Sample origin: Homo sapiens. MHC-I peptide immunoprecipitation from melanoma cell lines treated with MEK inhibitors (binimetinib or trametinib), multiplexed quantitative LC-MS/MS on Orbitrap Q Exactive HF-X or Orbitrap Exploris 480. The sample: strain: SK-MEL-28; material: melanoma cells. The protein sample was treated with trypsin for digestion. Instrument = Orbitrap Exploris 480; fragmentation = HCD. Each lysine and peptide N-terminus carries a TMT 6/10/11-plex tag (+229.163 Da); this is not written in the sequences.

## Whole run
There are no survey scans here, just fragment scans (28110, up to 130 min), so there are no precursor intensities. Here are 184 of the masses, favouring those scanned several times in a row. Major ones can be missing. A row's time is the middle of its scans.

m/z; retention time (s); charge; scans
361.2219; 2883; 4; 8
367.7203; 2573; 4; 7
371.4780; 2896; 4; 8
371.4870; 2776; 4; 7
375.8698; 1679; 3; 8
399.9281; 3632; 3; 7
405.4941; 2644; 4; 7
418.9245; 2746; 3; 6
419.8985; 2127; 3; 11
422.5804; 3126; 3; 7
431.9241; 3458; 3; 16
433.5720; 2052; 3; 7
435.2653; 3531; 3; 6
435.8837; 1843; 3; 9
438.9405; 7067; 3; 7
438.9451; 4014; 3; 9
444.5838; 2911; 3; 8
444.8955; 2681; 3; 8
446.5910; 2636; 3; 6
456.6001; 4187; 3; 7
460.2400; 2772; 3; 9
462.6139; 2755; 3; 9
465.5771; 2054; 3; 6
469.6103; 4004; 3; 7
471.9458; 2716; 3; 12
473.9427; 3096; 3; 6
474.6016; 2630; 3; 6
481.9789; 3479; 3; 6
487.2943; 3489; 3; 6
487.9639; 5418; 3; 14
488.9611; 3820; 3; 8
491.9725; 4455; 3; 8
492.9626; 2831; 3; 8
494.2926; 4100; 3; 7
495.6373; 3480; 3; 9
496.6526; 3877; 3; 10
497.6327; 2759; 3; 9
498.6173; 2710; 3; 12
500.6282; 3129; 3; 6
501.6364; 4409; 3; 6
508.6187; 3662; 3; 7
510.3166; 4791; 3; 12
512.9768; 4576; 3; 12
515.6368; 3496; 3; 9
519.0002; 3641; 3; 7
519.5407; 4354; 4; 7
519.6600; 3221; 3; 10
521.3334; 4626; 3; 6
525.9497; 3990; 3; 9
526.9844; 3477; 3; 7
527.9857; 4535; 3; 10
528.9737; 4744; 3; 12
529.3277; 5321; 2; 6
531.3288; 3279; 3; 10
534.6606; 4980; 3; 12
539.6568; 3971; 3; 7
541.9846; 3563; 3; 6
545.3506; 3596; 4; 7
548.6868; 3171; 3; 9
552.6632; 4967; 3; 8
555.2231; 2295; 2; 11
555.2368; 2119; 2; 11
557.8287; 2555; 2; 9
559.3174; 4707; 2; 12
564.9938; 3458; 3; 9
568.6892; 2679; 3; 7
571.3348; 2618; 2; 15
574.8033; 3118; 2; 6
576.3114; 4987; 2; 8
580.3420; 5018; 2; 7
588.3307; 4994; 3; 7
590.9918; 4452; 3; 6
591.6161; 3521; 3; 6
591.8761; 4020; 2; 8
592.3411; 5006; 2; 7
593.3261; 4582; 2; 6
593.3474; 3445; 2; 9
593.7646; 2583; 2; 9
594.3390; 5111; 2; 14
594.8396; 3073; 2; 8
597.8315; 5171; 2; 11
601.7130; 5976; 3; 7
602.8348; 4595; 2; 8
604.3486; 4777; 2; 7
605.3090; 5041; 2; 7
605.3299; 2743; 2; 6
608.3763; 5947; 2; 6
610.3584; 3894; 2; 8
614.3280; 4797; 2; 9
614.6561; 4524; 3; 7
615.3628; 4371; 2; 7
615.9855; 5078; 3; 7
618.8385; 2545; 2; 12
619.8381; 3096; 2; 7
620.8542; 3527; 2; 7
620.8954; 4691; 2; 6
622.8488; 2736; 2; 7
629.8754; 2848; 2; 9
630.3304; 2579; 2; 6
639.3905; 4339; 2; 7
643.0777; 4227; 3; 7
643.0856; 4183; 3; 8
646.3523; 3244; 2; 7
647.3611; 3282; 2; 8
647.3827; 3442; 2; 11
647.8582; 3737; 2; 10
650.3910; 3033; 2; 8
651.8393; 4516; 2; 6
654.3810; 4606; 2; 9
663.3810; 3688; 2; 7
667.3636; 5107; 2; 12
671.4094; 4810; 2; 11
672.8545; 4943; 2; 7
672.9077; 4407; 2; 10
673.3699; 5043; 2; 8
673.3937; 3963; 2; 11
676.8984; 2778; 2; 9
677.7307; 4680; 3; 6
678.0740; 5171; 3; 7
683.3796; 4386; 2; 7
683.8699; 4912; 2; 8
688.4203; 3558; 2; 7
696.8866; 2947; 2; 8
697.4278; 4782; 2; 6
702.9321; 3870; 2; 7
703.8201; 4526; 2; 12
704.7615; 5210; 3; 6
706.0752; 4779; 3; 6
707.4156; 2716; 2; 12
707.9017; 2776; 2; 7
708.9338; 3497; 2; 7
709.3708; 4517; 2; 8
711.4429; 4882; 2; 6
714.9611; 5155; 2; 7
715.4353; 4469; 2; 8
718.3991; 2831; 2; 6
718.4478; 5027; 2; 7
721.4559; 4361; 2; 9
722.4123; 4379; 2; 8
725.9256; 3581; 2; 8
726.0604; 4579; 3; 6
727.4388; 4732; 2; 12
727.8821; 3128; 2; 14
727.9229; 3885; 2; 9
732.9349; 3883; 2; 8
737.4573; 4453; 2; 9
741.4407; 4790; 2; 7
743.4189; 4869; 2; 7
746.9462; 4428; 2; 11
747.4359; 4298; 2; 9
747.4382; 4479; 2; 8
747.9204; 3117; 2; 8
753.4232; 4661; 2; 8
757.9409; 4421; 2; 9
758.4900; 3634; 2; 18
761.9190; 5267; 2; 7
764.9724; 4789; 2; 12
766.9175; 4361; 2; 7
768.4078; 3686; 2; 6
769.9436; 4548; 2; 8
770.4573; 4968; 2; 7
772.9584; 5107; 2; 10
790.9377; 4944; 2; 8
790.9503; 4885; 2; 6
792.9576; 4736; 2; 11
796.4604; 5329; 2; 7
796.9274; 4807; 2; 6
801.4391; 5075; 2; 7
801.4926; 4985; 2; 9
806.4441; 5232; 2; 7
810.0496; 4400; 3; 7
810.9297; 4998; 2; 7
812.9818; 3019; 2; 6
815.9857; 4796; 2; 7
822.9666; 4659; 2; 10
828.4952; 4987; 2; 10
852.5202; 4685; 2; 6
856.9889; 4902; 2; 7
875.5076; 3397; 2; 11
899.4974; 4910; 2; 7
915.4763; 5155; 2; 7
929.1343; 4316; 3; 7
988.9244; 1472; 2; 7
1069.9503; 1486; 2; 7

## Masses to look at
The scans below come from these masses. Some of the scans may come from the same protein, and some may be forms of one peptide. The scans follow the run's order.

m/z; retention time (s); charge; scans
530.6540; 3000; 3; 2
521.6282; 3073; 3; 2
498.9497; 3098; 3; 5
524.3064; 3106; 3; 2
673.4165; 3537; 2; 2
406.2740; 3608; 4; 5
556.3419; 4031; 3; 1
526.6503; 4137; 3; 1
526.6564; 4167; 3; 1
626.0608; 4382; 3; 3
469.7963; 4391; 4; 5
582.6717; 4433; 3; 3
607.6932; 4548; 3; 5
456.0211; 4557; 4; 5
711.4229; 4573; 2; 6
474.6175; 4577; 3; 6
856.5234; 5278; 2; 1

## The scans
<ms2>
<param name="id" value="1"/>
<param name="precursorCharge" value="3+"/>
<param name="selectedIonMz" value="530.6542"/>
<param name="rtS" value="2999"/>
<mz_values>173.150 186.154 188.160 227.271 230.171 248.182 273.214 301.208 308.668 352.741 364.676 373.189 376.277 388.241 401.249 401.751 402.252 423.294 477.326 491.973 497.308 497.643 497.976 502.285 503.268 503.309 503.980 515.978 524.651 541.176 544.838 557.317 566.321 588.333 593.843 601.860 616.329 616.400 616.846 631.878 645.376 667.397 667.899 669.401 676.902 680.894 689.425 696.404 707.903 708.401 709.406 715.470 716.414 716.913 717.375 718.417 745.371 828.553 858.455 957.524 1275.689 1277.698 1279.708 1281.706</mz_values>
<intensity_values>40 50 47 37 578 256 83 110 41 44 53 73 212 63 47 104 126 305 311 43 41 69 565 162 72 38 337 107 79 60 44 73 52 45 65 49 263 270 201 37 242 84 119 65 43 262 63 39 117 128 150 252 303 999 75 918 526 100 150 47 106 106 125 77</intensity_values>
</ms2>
Hits:
* ASNNELVRTK: 0.99
From: Small ribosomal subunit protein eS8 (RPS8, P62241)
What each peak is:
intact tag 230.17
a(1) 273.21
b(1) 301.21
y(1) 376.28
b(2) 388.24
y(5)++ 423.29
y(2) 477.33
b(3) 502.29
p-H2O+++ 524.65
y(7)++ 544.84
b(8)++ 557.32
a(4) 588.33
y(8)++ 601.86
b(4) 616.33
y(3)-NH3 616.40
y(9)++ 645.38
y(4)-NH3 715.47
a(5) 717.38
b(5) 745.37
y(5)-NH3 828.55
b(6) 858.46
b(7) 957.52

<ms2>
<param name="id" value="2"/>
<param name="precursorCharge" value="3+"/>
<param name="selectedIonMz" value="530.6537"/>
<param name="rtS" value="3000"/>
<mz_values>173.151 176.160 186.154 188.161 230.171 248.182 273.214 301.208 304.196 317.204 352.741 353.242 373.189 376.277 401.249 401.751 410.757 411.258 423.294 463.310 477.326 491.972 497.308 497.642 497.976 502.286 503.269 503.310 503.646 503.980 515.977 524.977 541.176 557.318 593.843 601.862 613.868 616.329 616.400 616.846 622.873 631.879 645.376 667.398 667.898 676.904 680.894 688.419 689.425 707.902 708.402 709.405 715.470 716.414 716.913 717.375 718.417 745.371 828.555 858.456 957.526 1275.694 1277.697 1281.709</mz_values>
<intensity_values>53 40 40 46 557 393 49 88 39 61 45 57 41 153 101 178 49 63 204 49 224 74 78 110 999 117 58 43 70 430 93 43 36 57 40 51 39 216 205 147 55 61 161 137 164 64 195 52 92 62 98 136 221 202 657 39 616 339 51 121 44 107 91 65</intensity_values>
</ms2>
The same precursor as scan 1 and at about the same time. The peaks in common include scan 1's b(6), b(7), b(8)++, y(1), y(2), y(5)++, y(8)++ and y(9)++.
Hits:
* ASNNELVRTK: 0.99
From: Small ribosomal subunit protein eS8 (RPS8, P62241)
What each peak is:
intact tag 230.17
a(1) 273.21
b(1) 301.21
y(1) 376.28
y(5)++ 423.29
y(2) 477.33
b(3) 502.29
p-NH3+++ 524.98
b(8)++ 557.32
y(8)++ 601.86
b(4) 616.33
y(3)-NH3 616.40
y(9)++ 645.38
y(4)-NH3 715.47
a(5) 717.38
b(5) 745.37
y(5)-NH3 828.56
b(6) 858.46
b(7) 957.53

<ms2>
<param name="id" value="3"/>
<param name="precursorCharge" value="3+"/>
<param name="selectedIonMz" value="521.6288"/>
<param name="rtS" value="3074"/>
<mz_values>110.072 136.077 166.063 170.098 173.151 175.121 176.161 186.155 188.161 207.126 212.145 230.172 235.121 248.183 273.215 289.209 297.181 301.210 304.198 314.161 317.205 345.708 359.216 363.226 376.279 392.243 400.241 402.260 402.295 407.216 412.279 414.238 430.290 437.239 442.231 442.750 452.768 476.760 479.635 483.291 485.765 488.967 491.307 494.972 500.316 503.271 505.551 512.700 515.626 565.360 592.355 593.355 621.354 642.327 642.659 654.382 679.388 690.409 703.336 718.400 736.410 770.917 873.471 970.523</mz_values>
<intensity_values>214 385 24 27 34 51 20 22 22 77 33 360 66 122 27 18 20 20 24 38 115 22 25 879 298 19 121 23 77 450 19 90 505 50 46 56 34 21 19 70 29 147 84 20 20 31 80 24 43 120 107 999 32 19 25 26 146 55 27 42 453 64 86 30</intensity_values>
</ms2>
Hits:
* SIYPHGSTDK: 0.99
From: Proteasome subunit beta type-7 (PSMB7, Q99436)
What each peak is:
imm. H 110.07
imm. Y 136.08
int(PH-CO) 207.13
intact tag 230.17
int(PH) 235.12
a(1) 289.21
b(1) 317.21
y(1) 376.28
a(2) 402.30
b(2)-H2O 412.28
b(5)++ 414.24
b(2) 430.29
y(6)++ 437.24
b(6)++ 442.75
y(7)-H2O++ 476.76
y(7)++ 485.77
y(2) 491.31
p-H2O+++ 515.63
a(3) 565.36
y(3) 592.36
b(3) 593.36
y(4) 679.39
b(4) 690.41
y(5)-H2O 718.40
y(5) 736.41
y(6) 873.47
y(7) 970.52

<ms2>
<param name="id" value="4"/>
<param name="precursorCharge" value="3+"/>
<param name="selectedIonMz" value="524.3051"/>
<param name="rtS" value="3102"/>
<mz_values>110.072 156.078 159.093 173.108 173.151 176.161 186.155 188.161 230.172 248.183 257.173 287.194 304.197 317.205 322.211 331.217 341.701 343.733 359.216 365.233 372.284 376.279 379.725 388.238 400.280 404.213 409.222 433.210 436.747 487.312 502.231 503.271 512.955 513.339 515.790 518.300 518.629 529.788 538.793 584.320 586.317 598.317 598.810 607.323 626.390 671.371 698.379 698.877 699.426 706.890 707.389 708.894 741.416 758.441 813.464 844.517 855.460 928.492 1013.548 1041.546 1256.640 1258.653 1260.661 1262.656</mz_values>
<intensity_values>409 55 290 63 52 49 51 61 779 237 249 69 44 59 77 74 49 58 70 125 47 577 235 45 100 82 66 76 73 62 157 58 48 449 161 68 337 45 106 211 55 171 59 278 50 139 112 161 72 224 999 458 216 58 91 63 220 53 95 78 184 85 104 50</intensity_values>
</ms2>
Hits:
* GISRDNWHK: 0.99
From: Small ribosomal subunit protein eS8 (RPS8, P62241)
What each peak is:
imm. H 110.07
imm. W 159.09
intact tag 230.17
y(2)++ 257.17
b(1) 287.19
b(4)++ 322.21
y(3)-NH3++ 341.70
a(2) 372.28
y(1) 376.28
b(5)++ 379.73
b(2) 400.28
b(6)++ 436.75
b(3) 487.31
y(2) 513.34
p-H2O+++ 518.30
p-NH3+++ 518.63
b(7)++ 529.79
y(7)++ 586.32
b(8)++ 598.32
b(4)-NH3 626.39
y(3) 699.43
b(5)-NH3 741.42
b(5) 758.44
y(4) 813.46
b(6)-NH3 855.46
y(5) 928.49
b(7)-NH3 1041.55

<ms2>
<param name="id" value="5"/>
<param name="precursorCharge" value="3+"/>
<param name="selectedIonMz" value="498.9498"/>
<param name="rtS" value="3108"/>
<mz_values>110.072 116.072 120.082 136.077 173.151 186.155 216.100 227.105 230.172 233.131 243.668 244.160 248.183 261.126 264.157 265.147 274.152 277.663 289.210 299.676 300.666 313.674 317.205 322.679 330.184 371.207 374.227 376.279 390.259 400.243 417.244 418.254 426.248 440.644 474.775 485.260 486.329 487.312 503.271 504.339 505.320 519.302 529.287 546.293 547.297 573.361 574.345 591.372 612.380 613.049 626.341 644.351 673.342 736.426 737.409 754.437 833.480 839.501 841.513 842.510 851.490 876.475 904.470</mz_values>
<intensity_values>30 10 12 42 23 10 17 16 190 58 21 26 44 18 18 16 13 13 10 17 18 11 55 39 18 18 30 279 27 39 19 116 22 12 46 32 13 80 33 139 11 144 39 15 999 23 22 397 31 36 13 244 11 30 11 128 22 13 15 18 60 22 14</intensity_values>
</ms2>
Hits:
* STEPPYSQK: 0.99
From: Elongation factor 1-alpha 1 (EEF1A1, P68104) (or a close relative)
What each peak is:
imm. Y 136.08
int(SQ) 216.10
int(EP) 227.11
intact tag 230.17
int(PY-CO) 233.13
y(2)-NH3++ 244.16
int(PY) 261.13
a(1) 289.21
b(1) 317.21
y(1) 376.28
a(2) 390.26
b(2)-H2O 400.24
y(5)-H2O++ 417.24
b(2) 418.25
y(5)++ 426.25
y(6)++ 474.78
y(2)-H2O 486.33
y(2)-NH3 487.31
y(2) 504.34
a(3) 519.30
b(3)-H2O 529.29
b(3) 547.30
y(3)-H2O 573.36
y(3)-NH3 574.35
y(3) 591.37
b(4)-H2O 626.34
b(4) 644.35
y(4)-H2O 736.43
y(4)-NH3 737.41
y(4) 754.44
y(5)-H2O 833.48
y(5) 851.49
a(6) 876.48
b(6) 904.47

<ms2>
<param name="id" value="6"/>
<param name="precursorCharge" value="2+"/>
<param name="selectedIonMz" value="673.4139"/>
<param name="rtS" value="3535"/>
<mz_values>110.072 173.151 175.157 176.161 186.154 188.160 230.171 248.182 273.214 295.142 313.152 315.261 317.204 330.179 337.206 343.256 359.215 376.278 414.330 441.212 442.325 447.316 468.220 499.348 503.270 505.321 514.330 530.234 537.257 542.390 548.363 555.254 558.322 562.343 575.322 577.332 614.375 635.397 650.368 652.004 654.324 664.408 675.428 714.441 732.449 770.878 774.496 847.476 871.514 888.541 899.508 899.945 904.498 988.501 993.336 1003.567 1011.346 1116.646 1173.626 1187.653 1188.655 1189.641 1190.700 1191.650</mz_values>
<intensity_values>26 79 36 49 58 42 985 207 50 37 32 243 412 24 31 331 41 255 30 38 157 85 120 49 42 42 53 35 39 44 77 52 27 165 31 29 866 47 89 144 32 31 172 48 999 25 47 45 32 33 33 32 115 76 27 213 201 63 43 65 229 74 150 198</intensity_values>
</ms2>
Hits:
* IVGDPSTAK: 0.99
From: DNA replication licensing factor MCM6 (MCM6, Q14566)
What each peak is:
intact tag 230.17
a(1) 315.26
b(1) 343.26
y(1) 376.28
a(2) 414.33
b(2) 442.33
y(2) 447.32
b(3) 499.35
y(3) 548.36
b(4) 614.38
y(4) 635.40
p-H2O++ 664.41
y(5)-H2O 714.44
y(5) 732.45
y(6) 847.48
a(7) 871.51
b(7) 899.51
y(7) 904.50
y(8) 1003.57

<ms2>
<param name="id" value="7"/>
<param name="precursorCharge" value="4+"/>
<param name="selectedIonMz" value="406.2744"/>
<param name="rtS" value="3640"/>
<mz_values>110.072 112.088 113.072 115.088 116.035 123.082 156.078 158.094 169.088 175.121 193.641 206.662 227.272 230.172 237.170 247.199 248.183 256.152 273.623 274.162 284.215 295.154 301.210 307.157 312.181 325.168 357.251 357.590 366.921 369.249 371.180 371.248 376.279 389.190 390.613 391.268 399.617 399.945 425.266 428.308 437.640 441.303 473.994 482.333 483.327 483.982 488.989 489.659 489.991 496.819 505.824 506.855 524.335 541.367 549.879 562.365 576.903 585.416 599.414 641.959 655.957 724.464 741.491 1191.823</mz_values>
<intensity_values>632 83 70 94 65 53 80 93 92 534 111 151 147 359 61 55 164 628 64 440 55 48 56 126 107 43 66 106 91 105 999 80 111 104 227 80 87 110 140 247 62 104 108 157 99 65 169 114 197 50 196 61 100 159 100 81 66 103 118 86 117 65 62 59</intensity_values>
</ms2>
Hits:
* RIIEKVIHR: 0.99
From: DNA replication licensing factor MCM6 (MCM6, Q14566)
What each peak is:
imm. H 110.07
imm. R-NH3 112.09
y(1)-NH3 158.09
y(1) 175.12
b(1)++ 193.64
intact tag 230.17
y(2)-NH3 295.15
y(2) 312.18
b(5)+++ 366.92
b(4)++ 371.25
b(6)+++ 399.95
y(3) 425.27
b(7)+++ 437.64
y(5)++ 441.30
b(2)-NH3 482.33
b(8)+++ 483.33
y(6)-H2O++ 496.82
y(6)++ 505.82
y(4) 524.34
b(5)-NH3++ 541.37
b(5)++ 549.88
y(7)++ 562.37
b(6)++ 599.41
b(7)++ 655.96
b(4)-NH3 724.46
b(4) 741.49

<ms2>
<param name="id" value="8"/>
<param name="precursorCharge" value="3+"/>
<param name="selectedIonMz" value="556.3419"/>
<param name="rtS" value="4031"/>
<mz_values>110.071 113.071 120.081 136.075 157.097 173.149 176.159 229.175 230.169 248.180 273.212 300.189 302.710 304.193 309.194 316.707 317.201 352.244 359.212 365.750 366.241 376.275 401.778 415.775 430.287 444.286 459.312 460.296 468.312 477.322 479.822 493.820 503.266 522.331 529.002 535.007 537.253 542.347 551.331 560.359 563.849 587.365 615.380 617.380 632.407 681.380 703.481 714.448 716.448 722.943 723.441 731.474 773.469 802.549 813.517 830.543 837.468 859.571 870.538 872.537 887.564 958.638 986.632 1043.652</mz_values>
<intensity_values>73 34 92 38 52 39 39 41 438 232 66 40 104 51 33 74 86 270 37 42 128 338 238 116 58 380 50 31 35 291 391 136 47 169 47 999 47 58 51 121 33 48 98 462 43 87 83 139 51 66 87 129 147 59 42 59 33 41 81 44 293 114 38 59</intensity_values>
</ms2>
Hits:
* RVFVVGVGM[Oxidation]TK: 0.99
From: Sterol carrier protein 2 (SCP2, P22307)
What each peak is:
imm. F 120.08
intact tag 230.17
b(3)++ 316.71
b(4)++ 366.24
y(1) 376.28
b(5)++ 415.78
b(6)++ 444.29
y(2)-H2O 459.31
y(2)-NH3 460.30
b(2)-NH3 468.31
y(2) 477.32
b(7)++ 493.82
b(8)++ 522.33
p-CH4SO+++ 535.01
y(3)-CH4SO 560.36
b(3)-NH3 615.38
y(4)-CH4SO 617.38
b(3) 632.41
y(4) 681.38
a(4) 703.48
b(4)-NH3 714.45
y(5)-CH4SO 716.45
b(4) 731.47
y(6)-CH4SO 773.47
a(5) 802.55
b(5)-NH3 813.52
b(5) 830.54
y(6) 837.47
a(6) 859.57
b(6)-NH3 870.54
y(7)-CH4SO 872.54
b(6) 887.56
a(7) 958.64
b(7) 986.63
b(8) 1043.65

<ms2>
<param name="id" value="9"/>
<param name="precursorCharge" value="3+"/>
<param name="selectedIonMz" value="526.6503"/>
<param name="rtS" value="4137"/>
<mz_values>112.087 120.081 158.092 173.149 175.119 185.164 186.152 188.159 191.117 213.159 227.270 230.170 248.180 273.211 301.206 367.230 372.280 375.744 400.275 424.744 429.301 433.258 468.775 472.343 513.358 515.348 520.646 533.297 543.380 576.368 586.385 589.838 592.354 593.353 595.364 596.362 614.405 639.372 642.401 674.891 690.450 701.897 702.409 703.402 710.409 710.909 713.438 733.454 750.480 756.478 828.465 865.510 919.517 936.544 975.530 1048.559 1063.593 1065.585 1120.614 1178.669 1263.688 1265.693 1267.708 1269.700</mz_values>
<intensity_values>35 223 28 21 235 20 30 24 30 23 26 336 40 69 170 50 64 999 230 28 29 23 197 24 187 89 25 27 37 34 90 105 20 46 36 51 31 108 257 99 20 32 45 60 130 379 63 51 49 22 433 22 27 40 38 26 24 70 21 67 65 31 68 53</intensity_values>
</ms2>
Hits:
* AVLEADFAKR: 0.99
From: Proteasome subunit beta type-7 (PSMB7, Q99436)
What each peak is:
imm. R-NH3 112.09
imm. F 120.08
y(1)-NH3 158.09
y(1) 175.12
int(VL-CO) 185.16
int(VL) 213.16
intact tag 230.17
a(1) 273.21
b(1) 301.21
y(4)-NH3++ 367.23
a(2) 372.28
y(4)++ 375.74
b(2) 400.28
y(5)-NH3++ 424.74
int(AK) 429.30
y(5)++ 433.26
y(6)++ 468.78
b(3) 513.36
y(2)-NH3 515.35
p-H2O+++ 520.65
y(7)++ 533.30
int(FAK) 576.37
y(3)-NH3 586.39
y(8)++ 589.84
a(4) 614.41
y(9)++ 639.37
b(4) 642.40
b(5) 713.44
y(4)-NH3 733.45
y(4) 750.48
b(6) 828.47
y(5) 865.51
y(6)-NH3 919.52
y(6) 936.54
b(7) 975.53
y(7)-NH3 1048.56
y(7) 1065.59
y(8) 1178.67

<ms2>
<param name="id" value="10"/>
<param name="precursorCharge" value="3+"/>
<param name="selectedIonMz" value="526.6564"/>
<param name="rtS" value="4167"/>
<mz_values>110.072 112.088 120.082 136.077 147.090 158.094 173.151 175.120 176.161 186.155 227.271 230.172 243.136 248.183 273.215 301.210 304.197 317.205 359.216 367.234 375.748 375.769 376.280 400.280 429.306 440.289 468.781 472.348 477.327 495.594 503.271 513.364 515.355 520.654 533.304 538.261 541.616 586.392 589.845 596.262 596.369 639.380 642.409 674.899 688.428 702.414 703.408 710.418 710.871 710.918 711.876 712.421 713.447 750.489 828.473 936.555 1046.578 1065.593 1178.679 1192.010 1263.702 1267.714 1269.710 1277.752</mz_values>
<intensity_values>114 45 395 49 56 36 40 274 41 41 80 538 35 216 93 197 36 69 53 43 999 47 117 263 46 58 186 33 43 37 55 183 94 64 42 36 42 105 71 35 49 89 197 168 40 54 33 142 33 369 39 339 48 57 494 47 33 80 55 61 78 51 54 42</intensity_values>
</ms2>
The same precursor as scan 9 and at about the same time. Recurring here: scan 9's y(4)++, y(6), y(6)++, y(7), y(7)++, y(8), y(8)++ and y(9)++.
Hits:
* AVLEADFAKR: 0.99
From: Proteasome subunit beta type-7 (PSMB7, Q99436)
What each peak is:
imm. R-NH3 112.09
imm. F 120.08
y(1)-NH3 158.09
y(1) 175.12
intact tag 230.17
int(LE) 243.14
a(1) 273.22
b(1) 301.21
y(4)-NH3++ 367.23
y(4)++ 375.75
b(2) 400.28
int(AK) 429.31
y(6)++ 468.78
b(3) 513.36
y(2)-NH3 515.36
p-H2O+++ 520.65
y(7)++ 533.30
y(3)-NH3 586.39
y(8)++ 589.85
y(9)++ 639.38
b(4) 642.41
b(5) 713.45
y(4) 750.49
b(6) 828.47
y(6) 936.56
b(8) 1046.58
y(7) 1065.59
y(8) 1178.68
y(9) 1277.75

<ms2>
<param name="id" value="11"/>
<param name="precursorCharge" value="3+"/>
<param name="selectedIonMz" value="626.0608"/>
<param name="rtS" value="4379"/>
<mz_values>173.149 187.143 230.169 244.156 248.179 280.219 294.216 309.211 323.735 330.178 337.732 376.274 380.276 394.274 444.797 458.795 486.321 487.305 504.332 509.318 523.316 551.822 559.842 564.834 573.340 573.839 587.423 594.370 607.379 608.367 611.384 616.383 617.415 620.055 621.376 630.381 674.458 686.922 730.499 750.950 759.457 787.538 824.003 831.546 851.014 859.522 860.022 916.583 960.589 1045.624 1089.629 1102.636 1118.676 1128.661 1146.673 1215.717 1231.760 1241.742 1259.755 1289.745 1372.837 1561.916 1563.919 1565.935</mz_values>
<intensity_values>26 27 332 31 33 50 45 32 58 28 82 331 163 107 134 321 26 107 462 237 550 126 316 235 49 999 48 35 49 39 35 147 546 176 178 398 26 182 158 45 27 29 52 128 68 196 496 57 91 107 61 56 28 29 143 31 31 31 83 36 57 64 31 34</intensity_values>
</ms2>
Hits:
* KSLEETIIQK: 0.99
From: Golgi-specific brefeldin A-resistance guanine nucleotide exchange factor 1 (GBF1, Q92538)
What each peak is:
intact tag 230.17
y(2)-NH3++ 244.16
b(1)++ 294.22
y(3)++ 309.21
b(2)++ 337.73
y(1) 376.27
b(3)++ 394.27
b(4)++ 458.80
y(2)-H2O 486.32
y(2)-NH3 487.31
y(2) 504.33
b(5)++ 523.32
b(6)-H2O++ 564.83
b(6)++ 573.84
b(1) 587.42
y(3) 617.42
p-H2O+++ 620.06
b(7)-H2O++ 621.38
b(7)++ 630.38
b(2) 674.46
b(8)++ 686.92
y(4) 730.50
b(9)++ 750.95
b(3) 787.54
y(5) 831.55
b(4) 916.58
y(6) 960.59
b(5) 1045.62
y(7) 1089.63
a(6) 1118.68
b(6)-H2O 1128.66
b(6) 1146.67
a(7) 1231.76
b(7)-H2O 1241.74
b(7) 1259.76
y(9) 1289.75
b(8) 1372.84

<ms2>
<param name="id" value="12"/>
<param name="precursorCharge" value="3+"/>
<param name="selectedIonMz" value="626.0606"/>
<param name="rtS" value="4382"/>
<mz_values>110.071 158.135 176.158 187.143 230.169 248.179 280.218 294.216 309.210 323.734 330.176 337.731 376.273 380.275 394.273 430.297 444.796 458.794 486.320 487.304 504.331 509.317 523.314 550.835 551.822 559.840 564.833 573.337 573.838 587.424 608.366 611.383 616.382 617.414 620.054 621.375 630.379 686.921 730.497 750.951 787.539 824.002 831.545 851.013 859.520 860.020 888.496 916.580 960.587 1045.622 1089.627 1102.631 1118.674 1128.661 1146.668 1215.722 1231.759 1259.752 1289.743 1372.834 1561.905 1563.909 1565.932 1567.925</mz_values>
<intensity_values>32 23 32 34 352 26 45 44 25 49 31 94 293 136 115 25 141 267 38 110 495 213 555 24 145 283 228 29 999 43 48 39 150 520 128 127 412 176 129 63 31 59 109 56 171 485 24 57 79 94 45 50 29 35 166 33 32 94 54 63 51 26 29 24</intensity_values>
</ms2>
The same precursor as scan 11 and at about the same time. Recurring here: that scan's y(2), y(3), y(3)++, y(4), y(5), y(6), y(7) and y(9).
Hits:
* KSLEETIIQK: 0.99
From: Golgi-specific brefeldin A-resistance guanine nucleotide exchange factor 1 (GBF1, Q92538)
What each peak is:
intact tag 230.17
b(1)++ 294.22
y(3)++ 309.21
b(2)++ 337.73
y(1) 376.27
b(3)++ 394.27
b(4)++ 458.79
y(2)-H2O 486.32
y(2)-NH3 487.30
y(2) 504.33
b(5)++ 523.31
b(6)-H2O++ 564.83
b(6)++ 573.84
b(1) 587.42
y(3) 617.41
p-H2O+++ 620.05
b(7)-H2O++ 621.38
b(7)++ 630.38
b(8)++ 686.92
y(4) 730.50
b(9)++ 750.95
b(3) 787.54
y(5) 831.55
b(4) 916.58
y(6) 960.59
b(5) 1045.62
y(7) 1089.63
a(6) 1118.67
b(6)-H2O 1128.66
b(6) 1146.67
a(7) 1231.76
b(7) 1259.75
y(9) 1289.74
b(8) 1372.83

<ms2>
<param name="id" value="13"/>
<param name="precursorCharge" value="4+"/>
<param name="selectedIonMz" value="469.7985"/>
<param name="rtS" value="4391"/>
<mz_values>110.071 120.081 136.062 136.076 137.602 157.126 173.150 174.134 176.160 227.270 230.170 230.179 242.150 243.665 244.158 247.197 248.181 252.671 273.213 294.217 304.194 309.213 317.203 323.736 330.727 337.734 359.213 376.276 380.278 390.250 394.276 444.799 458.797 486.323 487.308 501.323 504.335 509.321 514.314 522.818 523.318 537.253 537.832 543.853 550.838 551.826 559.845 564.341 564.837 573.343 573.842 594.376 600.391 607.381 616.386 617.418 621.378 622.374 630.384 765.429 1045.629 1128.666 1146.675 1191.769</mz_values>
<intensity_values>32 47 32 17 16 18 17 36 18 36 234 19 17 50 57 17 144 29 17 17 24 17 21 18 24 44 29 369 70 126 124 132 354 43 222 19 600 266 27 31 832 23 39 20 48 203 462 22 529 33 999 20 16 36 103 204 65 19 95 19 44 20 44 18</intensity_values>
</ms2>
The same neutral mass as scan 11, at another charge and at about the same time. Shared peaks include scan 11's b(5)++, b(6), b(6)++, b(7)++, y(1), y(2), y(3) and y(3)++.
Hits:
* KSLEETIIQK: 0.99
From: Golgi-specific brefeldin A-resistance guanine nucleotide exchange factor 1 (GBF1, Q92538)
What each peak is:
intact tag 230.17
int(IQ) 242.15
y(2)-NH3++ 244.16
y(2)++ 252.67
b(1)++ 294.22
y(3)++ 309.21
b(2)++ 337.73
y(1) 376.28
b(3)++ 394.28
b(4)++ 458.80
y(2)-H2O 486.32
y(2)-NH3 487.31
y(2) 504.34
b(5)-H2O++ 514.31
b(5)++ 523.32
b(6)-H2O++ 564.84
b(6)++ 573.84
y(3)-NH3 600.39
y(3) 617.42
b(7)-H2O++ 621.38
b(7)++ 630.38
b(5) 1045.63
b(6)-H2O 1128.67
b(6) 1146.68

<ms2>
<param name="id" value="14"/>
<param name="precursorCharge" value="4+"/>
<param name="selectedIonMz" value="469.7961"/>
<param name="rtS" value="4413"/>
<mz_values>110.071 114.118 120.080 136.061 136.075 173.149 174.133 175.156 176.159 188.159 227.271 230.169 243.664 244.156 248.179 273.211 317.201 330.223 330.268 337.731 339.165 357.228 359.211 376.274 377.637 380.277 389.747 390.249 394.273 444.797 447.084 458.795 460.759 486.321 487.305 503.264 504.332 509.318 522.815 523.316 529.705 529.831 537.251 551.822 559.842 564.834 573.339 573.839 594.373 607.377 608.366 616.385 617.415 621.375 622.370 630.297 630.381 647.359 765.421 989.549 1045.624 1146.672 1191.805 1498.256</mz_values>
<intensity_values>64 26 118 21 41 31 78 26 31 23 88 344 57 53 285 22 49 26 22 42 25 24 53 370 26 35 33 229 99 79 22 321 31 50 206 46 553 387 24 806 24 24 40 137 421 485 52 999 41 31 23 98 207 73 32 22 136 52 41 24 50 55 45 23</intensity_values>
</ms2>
Same neutral mass as scan 12, in a different charge state. Recurring here: scan 12's b(5), b(5)++, b(6), b(6)++, b(7)++, y(1), y(2) and y(3).
Hits:
* KSLEETIIQK: 0.99
From: Golgi-specific brefeldin A-resistance guanine nucleotide exchange factor 1 (GBF1, Q92538)
What each peak is:
intact tag 230.17
y(2)-NH3++ 244.16
b(2)++ 337.73
y(1) 376.27
b(3)++ 394.27
b(4)++ 458.80
y(2)-H2O 486.32
y(2)-NH3 487.31
y(2) 504.33
b(5)++ 523.32
b(6)-H2O++ 564.83
b(6)++ 573.84
y(3) 617.42
b(7)-H2O++ 621.38
b(7)++ 630.38
b(5) 1045.62
b(6) 1146.67

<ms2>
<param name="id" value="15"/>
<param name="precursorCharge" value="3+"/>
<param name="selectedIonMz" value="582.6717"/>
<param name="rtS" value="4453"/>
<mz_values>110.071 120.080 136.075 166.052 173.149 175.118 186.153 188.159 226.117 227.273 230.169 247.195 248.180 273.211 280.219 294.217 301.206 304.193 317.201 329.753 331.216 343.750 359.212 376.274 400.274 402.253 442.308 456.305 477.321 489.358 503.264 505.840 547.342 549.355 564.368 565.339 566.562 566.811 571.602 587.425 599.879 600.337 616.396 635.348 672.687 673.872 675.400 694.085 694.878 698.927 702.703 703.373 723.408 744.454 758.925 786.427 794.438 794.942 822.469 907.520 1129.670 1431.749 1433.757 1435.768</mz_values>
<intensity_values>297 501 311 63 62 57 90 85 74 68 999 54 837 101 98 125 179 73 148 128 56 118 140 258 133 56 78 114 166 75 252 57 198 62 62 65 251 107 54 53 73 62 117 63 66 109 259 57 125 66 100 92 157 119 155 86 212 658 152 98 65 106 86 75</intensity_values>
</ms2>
Hits:
* AVFQFYQRTK: 0.99
From: Dual specificity protein phosphatase 23 (DUSP23, Q9BVJ7)
What each peak is:
imm. F 120.08
imm. Y 136.08
intact tag 230.17
a(1) 273.21
b(1) 301.21
y(1) 376.27
b(2) 400.27
y(2) 477.32
b(3) 547.34
y(7)++ 600.34
y(3)-NH3 616.40
b(8)++ 635.35
y(8)++ 673.87
b(4) 675.40
y(9)++ 723.41
y(4)-NH3 744.45
b(5) 822.47
y(5)-NH3 907.52

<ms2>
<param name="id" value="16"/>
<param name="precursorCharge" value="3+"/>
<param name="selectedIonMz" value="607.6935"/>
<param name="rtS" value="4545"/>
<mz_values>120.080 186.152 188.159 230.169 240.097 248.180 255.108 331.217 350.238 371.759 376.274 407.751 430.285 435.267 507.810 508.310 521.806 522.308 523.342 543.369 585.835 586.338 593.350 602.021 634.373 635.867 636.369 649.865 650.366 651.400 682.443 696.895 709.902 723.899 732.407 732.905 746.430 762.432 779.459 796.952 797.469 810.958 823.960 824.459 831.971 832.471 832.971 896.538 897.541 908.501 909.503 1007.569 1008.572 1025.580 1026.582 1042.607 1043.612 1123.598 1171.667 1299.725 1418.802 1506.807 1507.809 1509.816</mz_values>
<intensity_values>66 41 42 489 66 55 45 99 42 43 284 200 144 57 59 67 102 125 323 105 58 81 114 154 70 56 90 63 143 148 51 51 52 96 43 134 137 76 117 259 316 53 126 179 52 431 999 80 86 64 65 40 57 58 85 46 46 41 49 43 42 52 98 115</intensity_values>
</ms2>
Hits:
* TVIRDVEQQFK: 0.99
From: DNA replication licensing factor MCM6 (MCM6, Q14566)
What each peak is:
imm. F 120.08
intact tag 230.17
b(1) 331.22
b(4)++ 350.24
y(1) 376.27
b(5)++ 407.75
b(2) 430.29
b(7)++ 521.81
b(7)++ isotope 522.31
y(2) 523.34
b(3) 543.37
b(8)++ 585.84
b(8)++ isotope 586.34
p-NH3+++ 602.02
y(3)-NH3 634.37
b(9)++ 649.87
y(3) 651.40
b(4)-NH3 682.44
y(4)-NH3 762.43
y(4) 779.46
b(5)-NH3 797.47
b(6)-NH3 896.54
b(6)-NH3 isotope 897.54
y(5) 908.50
y(5) isotope 909.50
y(6) 1007.57
b(7)-NH3 1025.58
b(7) 1042.61
b(7) isotope 1043.61

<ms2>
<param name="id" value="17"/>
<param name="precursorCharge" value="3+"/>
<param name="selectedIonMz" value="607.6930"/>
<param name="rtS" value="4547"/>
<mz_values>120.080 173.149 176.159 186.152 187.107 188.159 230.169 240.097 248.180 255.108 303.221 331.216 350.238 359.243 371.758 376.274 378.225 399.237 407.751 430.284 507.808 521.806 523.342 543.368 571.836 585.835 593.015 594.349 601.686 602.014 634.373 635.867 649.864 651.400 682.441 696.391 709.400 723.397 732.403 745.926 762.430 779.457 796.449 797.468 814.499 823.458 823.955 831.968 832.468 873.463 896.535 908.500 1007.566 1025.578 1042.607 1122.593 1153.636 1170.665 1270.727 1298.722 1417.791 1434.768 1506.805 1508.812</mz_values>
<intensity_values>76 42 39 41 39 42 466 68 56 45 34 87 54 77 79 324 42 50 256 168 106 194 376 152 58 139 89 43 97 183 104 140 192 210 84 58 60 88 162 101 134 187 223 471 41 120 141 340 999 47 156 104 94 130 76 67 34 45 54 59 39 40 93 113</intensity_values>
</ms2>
The same precursor as scan 16 and at about the same time. Shared peaks include scan 16's b(8)++, b(9)++, y(1), y(2), y(3), y(4), y(5) and y(6).
Hits:
* TVIRDVEQQFK: 0.99
From: DNA replication licensing factor MCM6 (MCM6, Q14566)
What each peak is:
imm. F 120.08
intact tag 230.17
a(1) 303.22
b(1) 331.22
b(4)++ 350.24
y(1) 376.27
b(5)-NH3++ 399.24
b(5)++ 407.75
b(2) 430.28
b(7)++ 521.81
y(2) 523.34
b(3) 543.37
b(8)++ 585.84
p-H2O+++ 601.69
p-NH3+++ 602.01
y(3)-NH3 634.37
b(9)++ 649.86
y(3) 651.40
b(4)-NH3 682.44
y(9)++ 696.39
b(10)++ 723.40
y(10)++ 745.93
y(4)-NH3 762.43
y(4) 779.46
b(5)-NH3 797.47
b(5) 814.50
b(6)-NH3 896.54
y(5) 908.50
y(6) 1007.57
b(7)-NH3 1025.58
b(7) 1042.61
y(7) 1122.59
b(8)-NH3 1153.64
b(8) 1170.67
a(9) 1270.73
b(9) 1298.72

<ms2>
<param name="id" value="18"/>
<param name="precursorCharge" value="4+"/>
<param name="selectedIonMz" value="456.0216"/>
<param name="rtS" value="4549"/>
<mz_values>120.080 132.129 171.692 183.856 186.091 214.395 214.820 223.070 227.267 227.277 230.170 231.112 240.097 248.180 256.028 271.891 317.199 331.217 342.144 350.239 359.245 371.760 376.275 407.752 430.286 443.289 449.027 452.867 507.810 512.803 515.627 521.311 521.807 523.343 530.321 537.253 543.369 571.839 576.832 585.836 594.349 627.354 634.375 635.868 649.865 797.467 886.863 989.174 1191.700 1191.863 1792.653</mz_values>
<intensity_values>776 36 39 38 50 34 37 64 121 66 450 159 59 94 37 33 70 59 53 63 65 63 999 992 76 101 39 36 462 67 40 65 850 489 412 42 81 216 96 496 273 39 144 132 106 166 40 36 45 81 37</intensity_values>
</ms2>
Same neutral mass as scan 17, in a different charge state and at about the same time. Recurring here: that scan's b(3), b(4)++, b(5)++, b(7)++, b(8)++, b(9)++, y(1) and y(2).
Hits:
* TVIRDVEQQFK: 0.99
From: DNA replication licensing factor MCM6 (MCM6, Q14566)
What each peak is:
imm. F 120.08
intact tag 230.17
b(1) 331.22
b(4)++ 350.24
y(1)-NH3 359.25
y(1) 376.28
b(5)++ 407.75
b(2) 430.29
b(7)-H2O++ 512.80
b(7)++ 521.81
y(2) 523.34
b(3) 543.37
b(8)-H2O++ 576.83
b(8)++ 585.84
y(3)-NH3 634.38
b(9)++ 649.87
b(5)-NH3 797.47

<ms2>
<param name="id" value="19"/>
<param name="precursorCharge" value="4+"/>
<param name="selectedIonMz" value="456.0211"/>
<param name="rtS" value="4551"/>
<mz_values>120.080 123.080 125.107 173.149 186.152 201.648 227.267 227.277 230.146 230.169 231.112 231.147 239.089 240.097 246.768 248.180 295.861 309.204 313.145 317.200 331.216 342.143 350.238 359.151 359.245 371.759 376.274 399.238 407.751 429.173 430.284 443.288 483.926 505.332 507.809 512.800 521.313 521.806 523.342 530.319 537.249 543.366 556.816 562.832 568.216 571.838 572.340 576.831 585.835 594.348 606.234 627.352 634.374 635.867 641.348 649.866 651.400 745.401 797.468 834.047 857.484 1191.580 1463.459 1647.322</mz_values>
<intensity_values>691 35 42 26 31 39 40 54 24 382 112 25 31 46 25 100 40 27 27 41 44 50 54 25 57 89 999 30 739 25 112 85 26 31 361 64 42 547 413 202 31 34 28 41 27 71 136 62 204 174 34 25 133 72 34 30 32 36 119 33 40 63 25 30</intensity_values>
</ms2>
Same neutral mass as scan 17, at another charge and at about the same time. Recurring here: that scan's b(4)++, b(5)++, b(7)++, b(8)++, b(9)++, y(1), y(2) and y(3).
Hits:
* TVIRDVEQQFK: 0.99
From: DNA replication licensing factor MCM6 (MCM6, Q14566)
What each peak is:
imm. F 120.08
intact tag 230.17
b(1) 331.22
b(4)++ 350.24
y(1)-NH3 359.25
y(1) 376.27
b(5)-NH3++ 399.24
b(5)++ 407.75
b(2) 430.28
y(2)-H2O 505.33
b(7)-H2O++ 512.80
b(7)++ 521.81
y(2) 523.34
b(3) 543.37
b(8)-H2O++ 576.83
b(8)++ 585.84
y(3)-NH3 634.37
b(9)-NH3++ 641.35
b(9)++ 649.87
y(3) 651.40
b(5)-NH3 797.47

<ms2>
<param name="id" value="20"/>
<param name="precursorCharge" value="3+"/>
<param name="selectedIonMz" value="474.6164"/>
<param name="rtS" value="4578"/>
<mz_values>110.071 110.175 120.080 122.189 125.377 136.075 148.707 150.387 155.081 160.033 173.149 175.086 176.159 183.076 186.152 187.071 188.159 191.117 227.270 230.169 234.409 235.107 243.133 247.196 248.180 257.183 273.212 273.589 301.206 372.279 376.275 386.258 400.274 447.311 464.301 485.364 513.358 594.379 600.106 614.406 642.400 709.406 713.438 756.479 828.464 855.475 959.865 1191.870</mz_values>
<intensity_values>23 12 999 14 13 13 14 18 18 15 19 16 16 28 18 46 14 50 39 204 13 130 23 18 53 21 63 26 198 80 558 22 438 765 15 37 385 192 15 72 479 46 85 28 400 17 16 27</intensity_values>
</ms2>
Relative to scan 9, this peptide measures about 156.10 Da lighter. Shared peaks include scan 9's b(1), b(2), b(3), b(4), b(5) and b(6). Moved by the same mass: that scan's y(4) to 594.38 (y(3) here), y(5) to 709.41 (y(4) here).
Hits:
* AVLEADFAK: 0.99
From: Proteasome subunit beta type-7 (PSMB7, Q99436)
What each peak is:
imm. F 120.08
int(AD) 187.07
intact tag 230.17
int(LE) 243.13
a(1) 273.21
b(1) 301.21
a(2) 372.28
y(1) 376.28
b(2) 400.27
y(2) 447.31
a(3) 485.36
b(3) 513.36
y(3) 594.38
a(4) 614.41
b(4) 642.40
y(4) 709.41
b(5) 713.44
b(6) 828.46

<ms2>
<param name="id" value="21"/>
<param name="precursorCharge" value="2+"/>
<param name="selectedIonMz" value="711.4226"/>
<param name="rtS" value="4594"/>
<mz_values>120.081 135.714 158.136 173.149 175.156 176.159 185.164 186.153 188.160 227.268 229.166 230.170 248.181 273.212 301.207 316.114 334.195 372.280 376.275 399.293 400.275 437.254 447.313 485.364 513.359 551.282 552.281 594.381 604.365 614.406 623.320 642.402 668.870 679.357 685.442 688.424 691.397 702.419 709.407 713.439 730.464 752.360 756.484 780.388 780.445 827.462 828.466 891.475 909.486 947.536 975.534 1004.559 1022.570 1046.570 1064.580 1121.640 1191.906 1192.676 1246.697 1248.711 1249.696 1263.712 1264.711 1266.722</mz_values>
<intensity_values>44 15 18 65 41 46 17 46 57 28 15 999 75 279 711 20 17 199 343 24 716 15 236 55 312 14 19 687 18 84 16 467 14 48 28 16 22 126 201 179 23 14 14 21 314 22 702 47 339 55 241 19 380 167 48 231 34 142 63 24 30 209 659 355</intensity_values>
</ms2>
Same neutral mass as scan 20, at another charge and at about the same time. Shared peaks include that scan's b(3), b(4), b(5), b(6), y(1), y(2), y(3) and y(4).
Hits:
* AVLEADFAK: 0.99
From: Proteasome subunit beta type-7 (PSMB7, Q99436)
What each peak is:
imm. F 120.08
intact tag 230.17
a(1) 273.21
b(1) 301.21
int(EAD) 316.11
a(2) 372.28
y(1) 376.28
b(2) 400.28
y(2) 447.31
a(3) 485.36
b(3) 513.36
y(3) 594.38
a(4) 614.41
b(4) 642.40
a(5) 685.44
y(4)-H2O 691.40
p-H2O++ 702.42
y(4) 709.41
b(5) 713.44
y(5) 780.45
b(6) 828.47
y(6)-H2O 891.48
y(6) 909.49
a(7) 947.54
b(7) 975.53
y(7)-H2O 1004.56
y(7) 1022.57
b(8) 1046.57
y(8) 1121.64

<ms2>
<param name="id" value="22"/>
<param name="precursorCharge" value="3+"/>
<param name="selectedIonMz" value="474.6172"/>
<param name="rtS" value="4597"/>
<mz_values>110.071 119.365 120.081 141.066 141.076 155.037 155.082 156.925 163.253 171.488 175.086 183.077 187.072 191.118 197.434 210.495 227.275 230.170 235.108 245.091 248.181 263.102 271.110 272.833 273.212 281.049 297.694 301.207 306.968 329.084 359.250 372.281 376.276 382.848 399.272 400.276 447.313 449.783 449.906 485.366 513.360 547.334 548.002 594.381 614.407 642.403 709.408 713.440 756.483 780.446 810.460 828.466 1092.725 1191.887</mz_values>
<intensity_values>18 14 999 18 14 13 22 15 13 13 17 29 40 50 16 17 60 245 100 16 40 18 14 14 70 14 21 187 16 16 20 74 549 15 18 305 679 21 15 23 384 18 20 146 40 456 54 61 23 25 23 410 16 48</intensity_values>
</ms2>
The same neutral mass as scan 21, in a different charge state and at about the same time. Shared peaks include scan 21's b(4), b(5), b(6), y(1), y(2), y(3), y(4) and y(5).
Hits:
* AVLEADFAK: 0.99
From: Proteasome subunit beta type-7 (PSMB7, Q99436)
What each peak is:
imm. F 120.08
int(AD) 187.07
intact tag 230.17
int(DF-CO) 235.11
int(DF) 263.10
a(1) 273.21
y(3)++ 297.69
b(1) 301.21
y(1)-NH3 359.25
a(2) 372.28
y(1) 376.28
b(2) 400.28
y(2) 447.31
a(3) 485.37
b(3) 513.36
y(3) 594.38
a(4) 614.41
b(4) 642.40
y(4) 709.41
b(5) 713.44
y(5) 780.45
b(6)-H2O 810.46
b(6) 828.47

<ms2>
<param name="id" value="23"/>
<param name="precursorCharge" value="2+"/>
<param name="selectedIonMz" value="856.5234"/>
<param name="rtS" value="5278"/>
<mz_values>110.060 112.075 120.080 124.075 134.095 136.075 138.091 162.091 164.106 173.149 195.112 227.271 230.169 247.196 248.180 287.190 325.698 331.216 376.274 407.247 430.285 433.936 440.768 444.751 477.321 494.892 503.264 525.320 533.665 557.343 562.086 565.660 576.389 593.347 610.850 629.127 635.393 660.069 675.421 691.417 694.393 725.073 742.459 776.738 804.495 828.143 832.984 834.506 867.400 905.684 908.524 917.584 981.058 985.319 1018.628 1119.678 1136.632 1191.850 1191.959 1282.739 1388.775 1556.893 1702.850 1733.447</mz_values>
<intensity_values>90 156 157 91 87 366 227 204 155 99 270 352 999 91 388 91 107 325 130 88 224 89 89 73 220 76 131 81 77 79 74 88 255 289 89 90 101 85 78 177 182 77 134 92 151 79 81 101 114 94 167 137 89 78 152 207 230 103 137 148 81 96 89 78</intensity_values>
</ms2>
Hits:
* TVYTTLIDVTK: 0.99
From: Acid ceramidase (ASAH1, Q13510)
What each peak is:
imm. Y 136.08
intact tag 230.17
b(1) 331.22
y(1) 376.27
b(2) 430.29
y(2) 477.32
y(3) 576.39
b(3) 593.35
y(4) 691.42
b(4) 694.39
y(5) 804.50
b(6) 908.52
y(6) 917.58
y(7) 1018.63
y(8) 1119.68
b(8) 1136.63
y(9) 1282.74

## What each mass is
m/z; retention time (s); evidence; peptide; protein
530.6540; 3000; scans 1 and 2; ASNNELVRTK; RPS8
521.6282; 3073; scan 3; SIYPHGSTDK; PSMB7
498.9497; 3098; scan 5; STEPPYSQK; EEF1A1 (or a close relative)
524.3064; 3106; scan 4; GISRDNWHK; RPS8
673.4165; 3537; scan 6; IVGDPSTAK; MCM6
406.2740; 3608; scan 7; RIIEKVIHR; MCM6
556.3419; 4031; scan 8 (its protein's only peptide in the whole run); RVFVVGVGM[Oxidation]TK; SCP2 (rests on one peptide)
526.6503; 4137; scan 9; AVLEADFAKR; PSMB7
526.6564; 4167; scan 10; AVLEADFAKR; PSMB7
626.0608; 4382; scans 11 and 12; KSLEETIIQK; GBF1
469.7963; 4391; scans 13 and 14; KSLEETIIQK; GBF1
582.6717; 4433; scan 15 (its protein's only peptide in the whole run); AVFQFYQRTK; DUSP23 (rests on one peptide)
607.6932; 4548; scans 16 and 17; TVIRDVEQQFK; MCM6
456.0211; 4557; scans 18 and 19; TVIRDVEQQFK; MCM6
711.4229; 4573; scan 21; AVLEADFAK; PSMB7
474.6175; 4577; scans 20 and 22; AVLEADFAK; PSMB7
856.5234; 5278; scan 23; TVYTTLIDVTK; ASAH1

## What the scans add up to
- Scans 1, 2 and 4: 2 peptides of Small ribosomal subunit protein eS8 (RPS8, P62241). These scans cover residues 2-10 and 85-94 of its 208 residues.
- Scans 3, 9, 10, 20, 21 and 22: 3 peptides of Proteasome subunit beta type-7 (PSMB7, Q99436). These scans cover residues 23-32 and 155-164 of its 277 residues.
- Scans 6, 7, 16, 17, 18 and 19: 3 peptides of DNA replication licensing factor MCM6 (MCM6, Q14566). These scans cover residues 163-173, 394-402 and 771-779 of its 821 residues.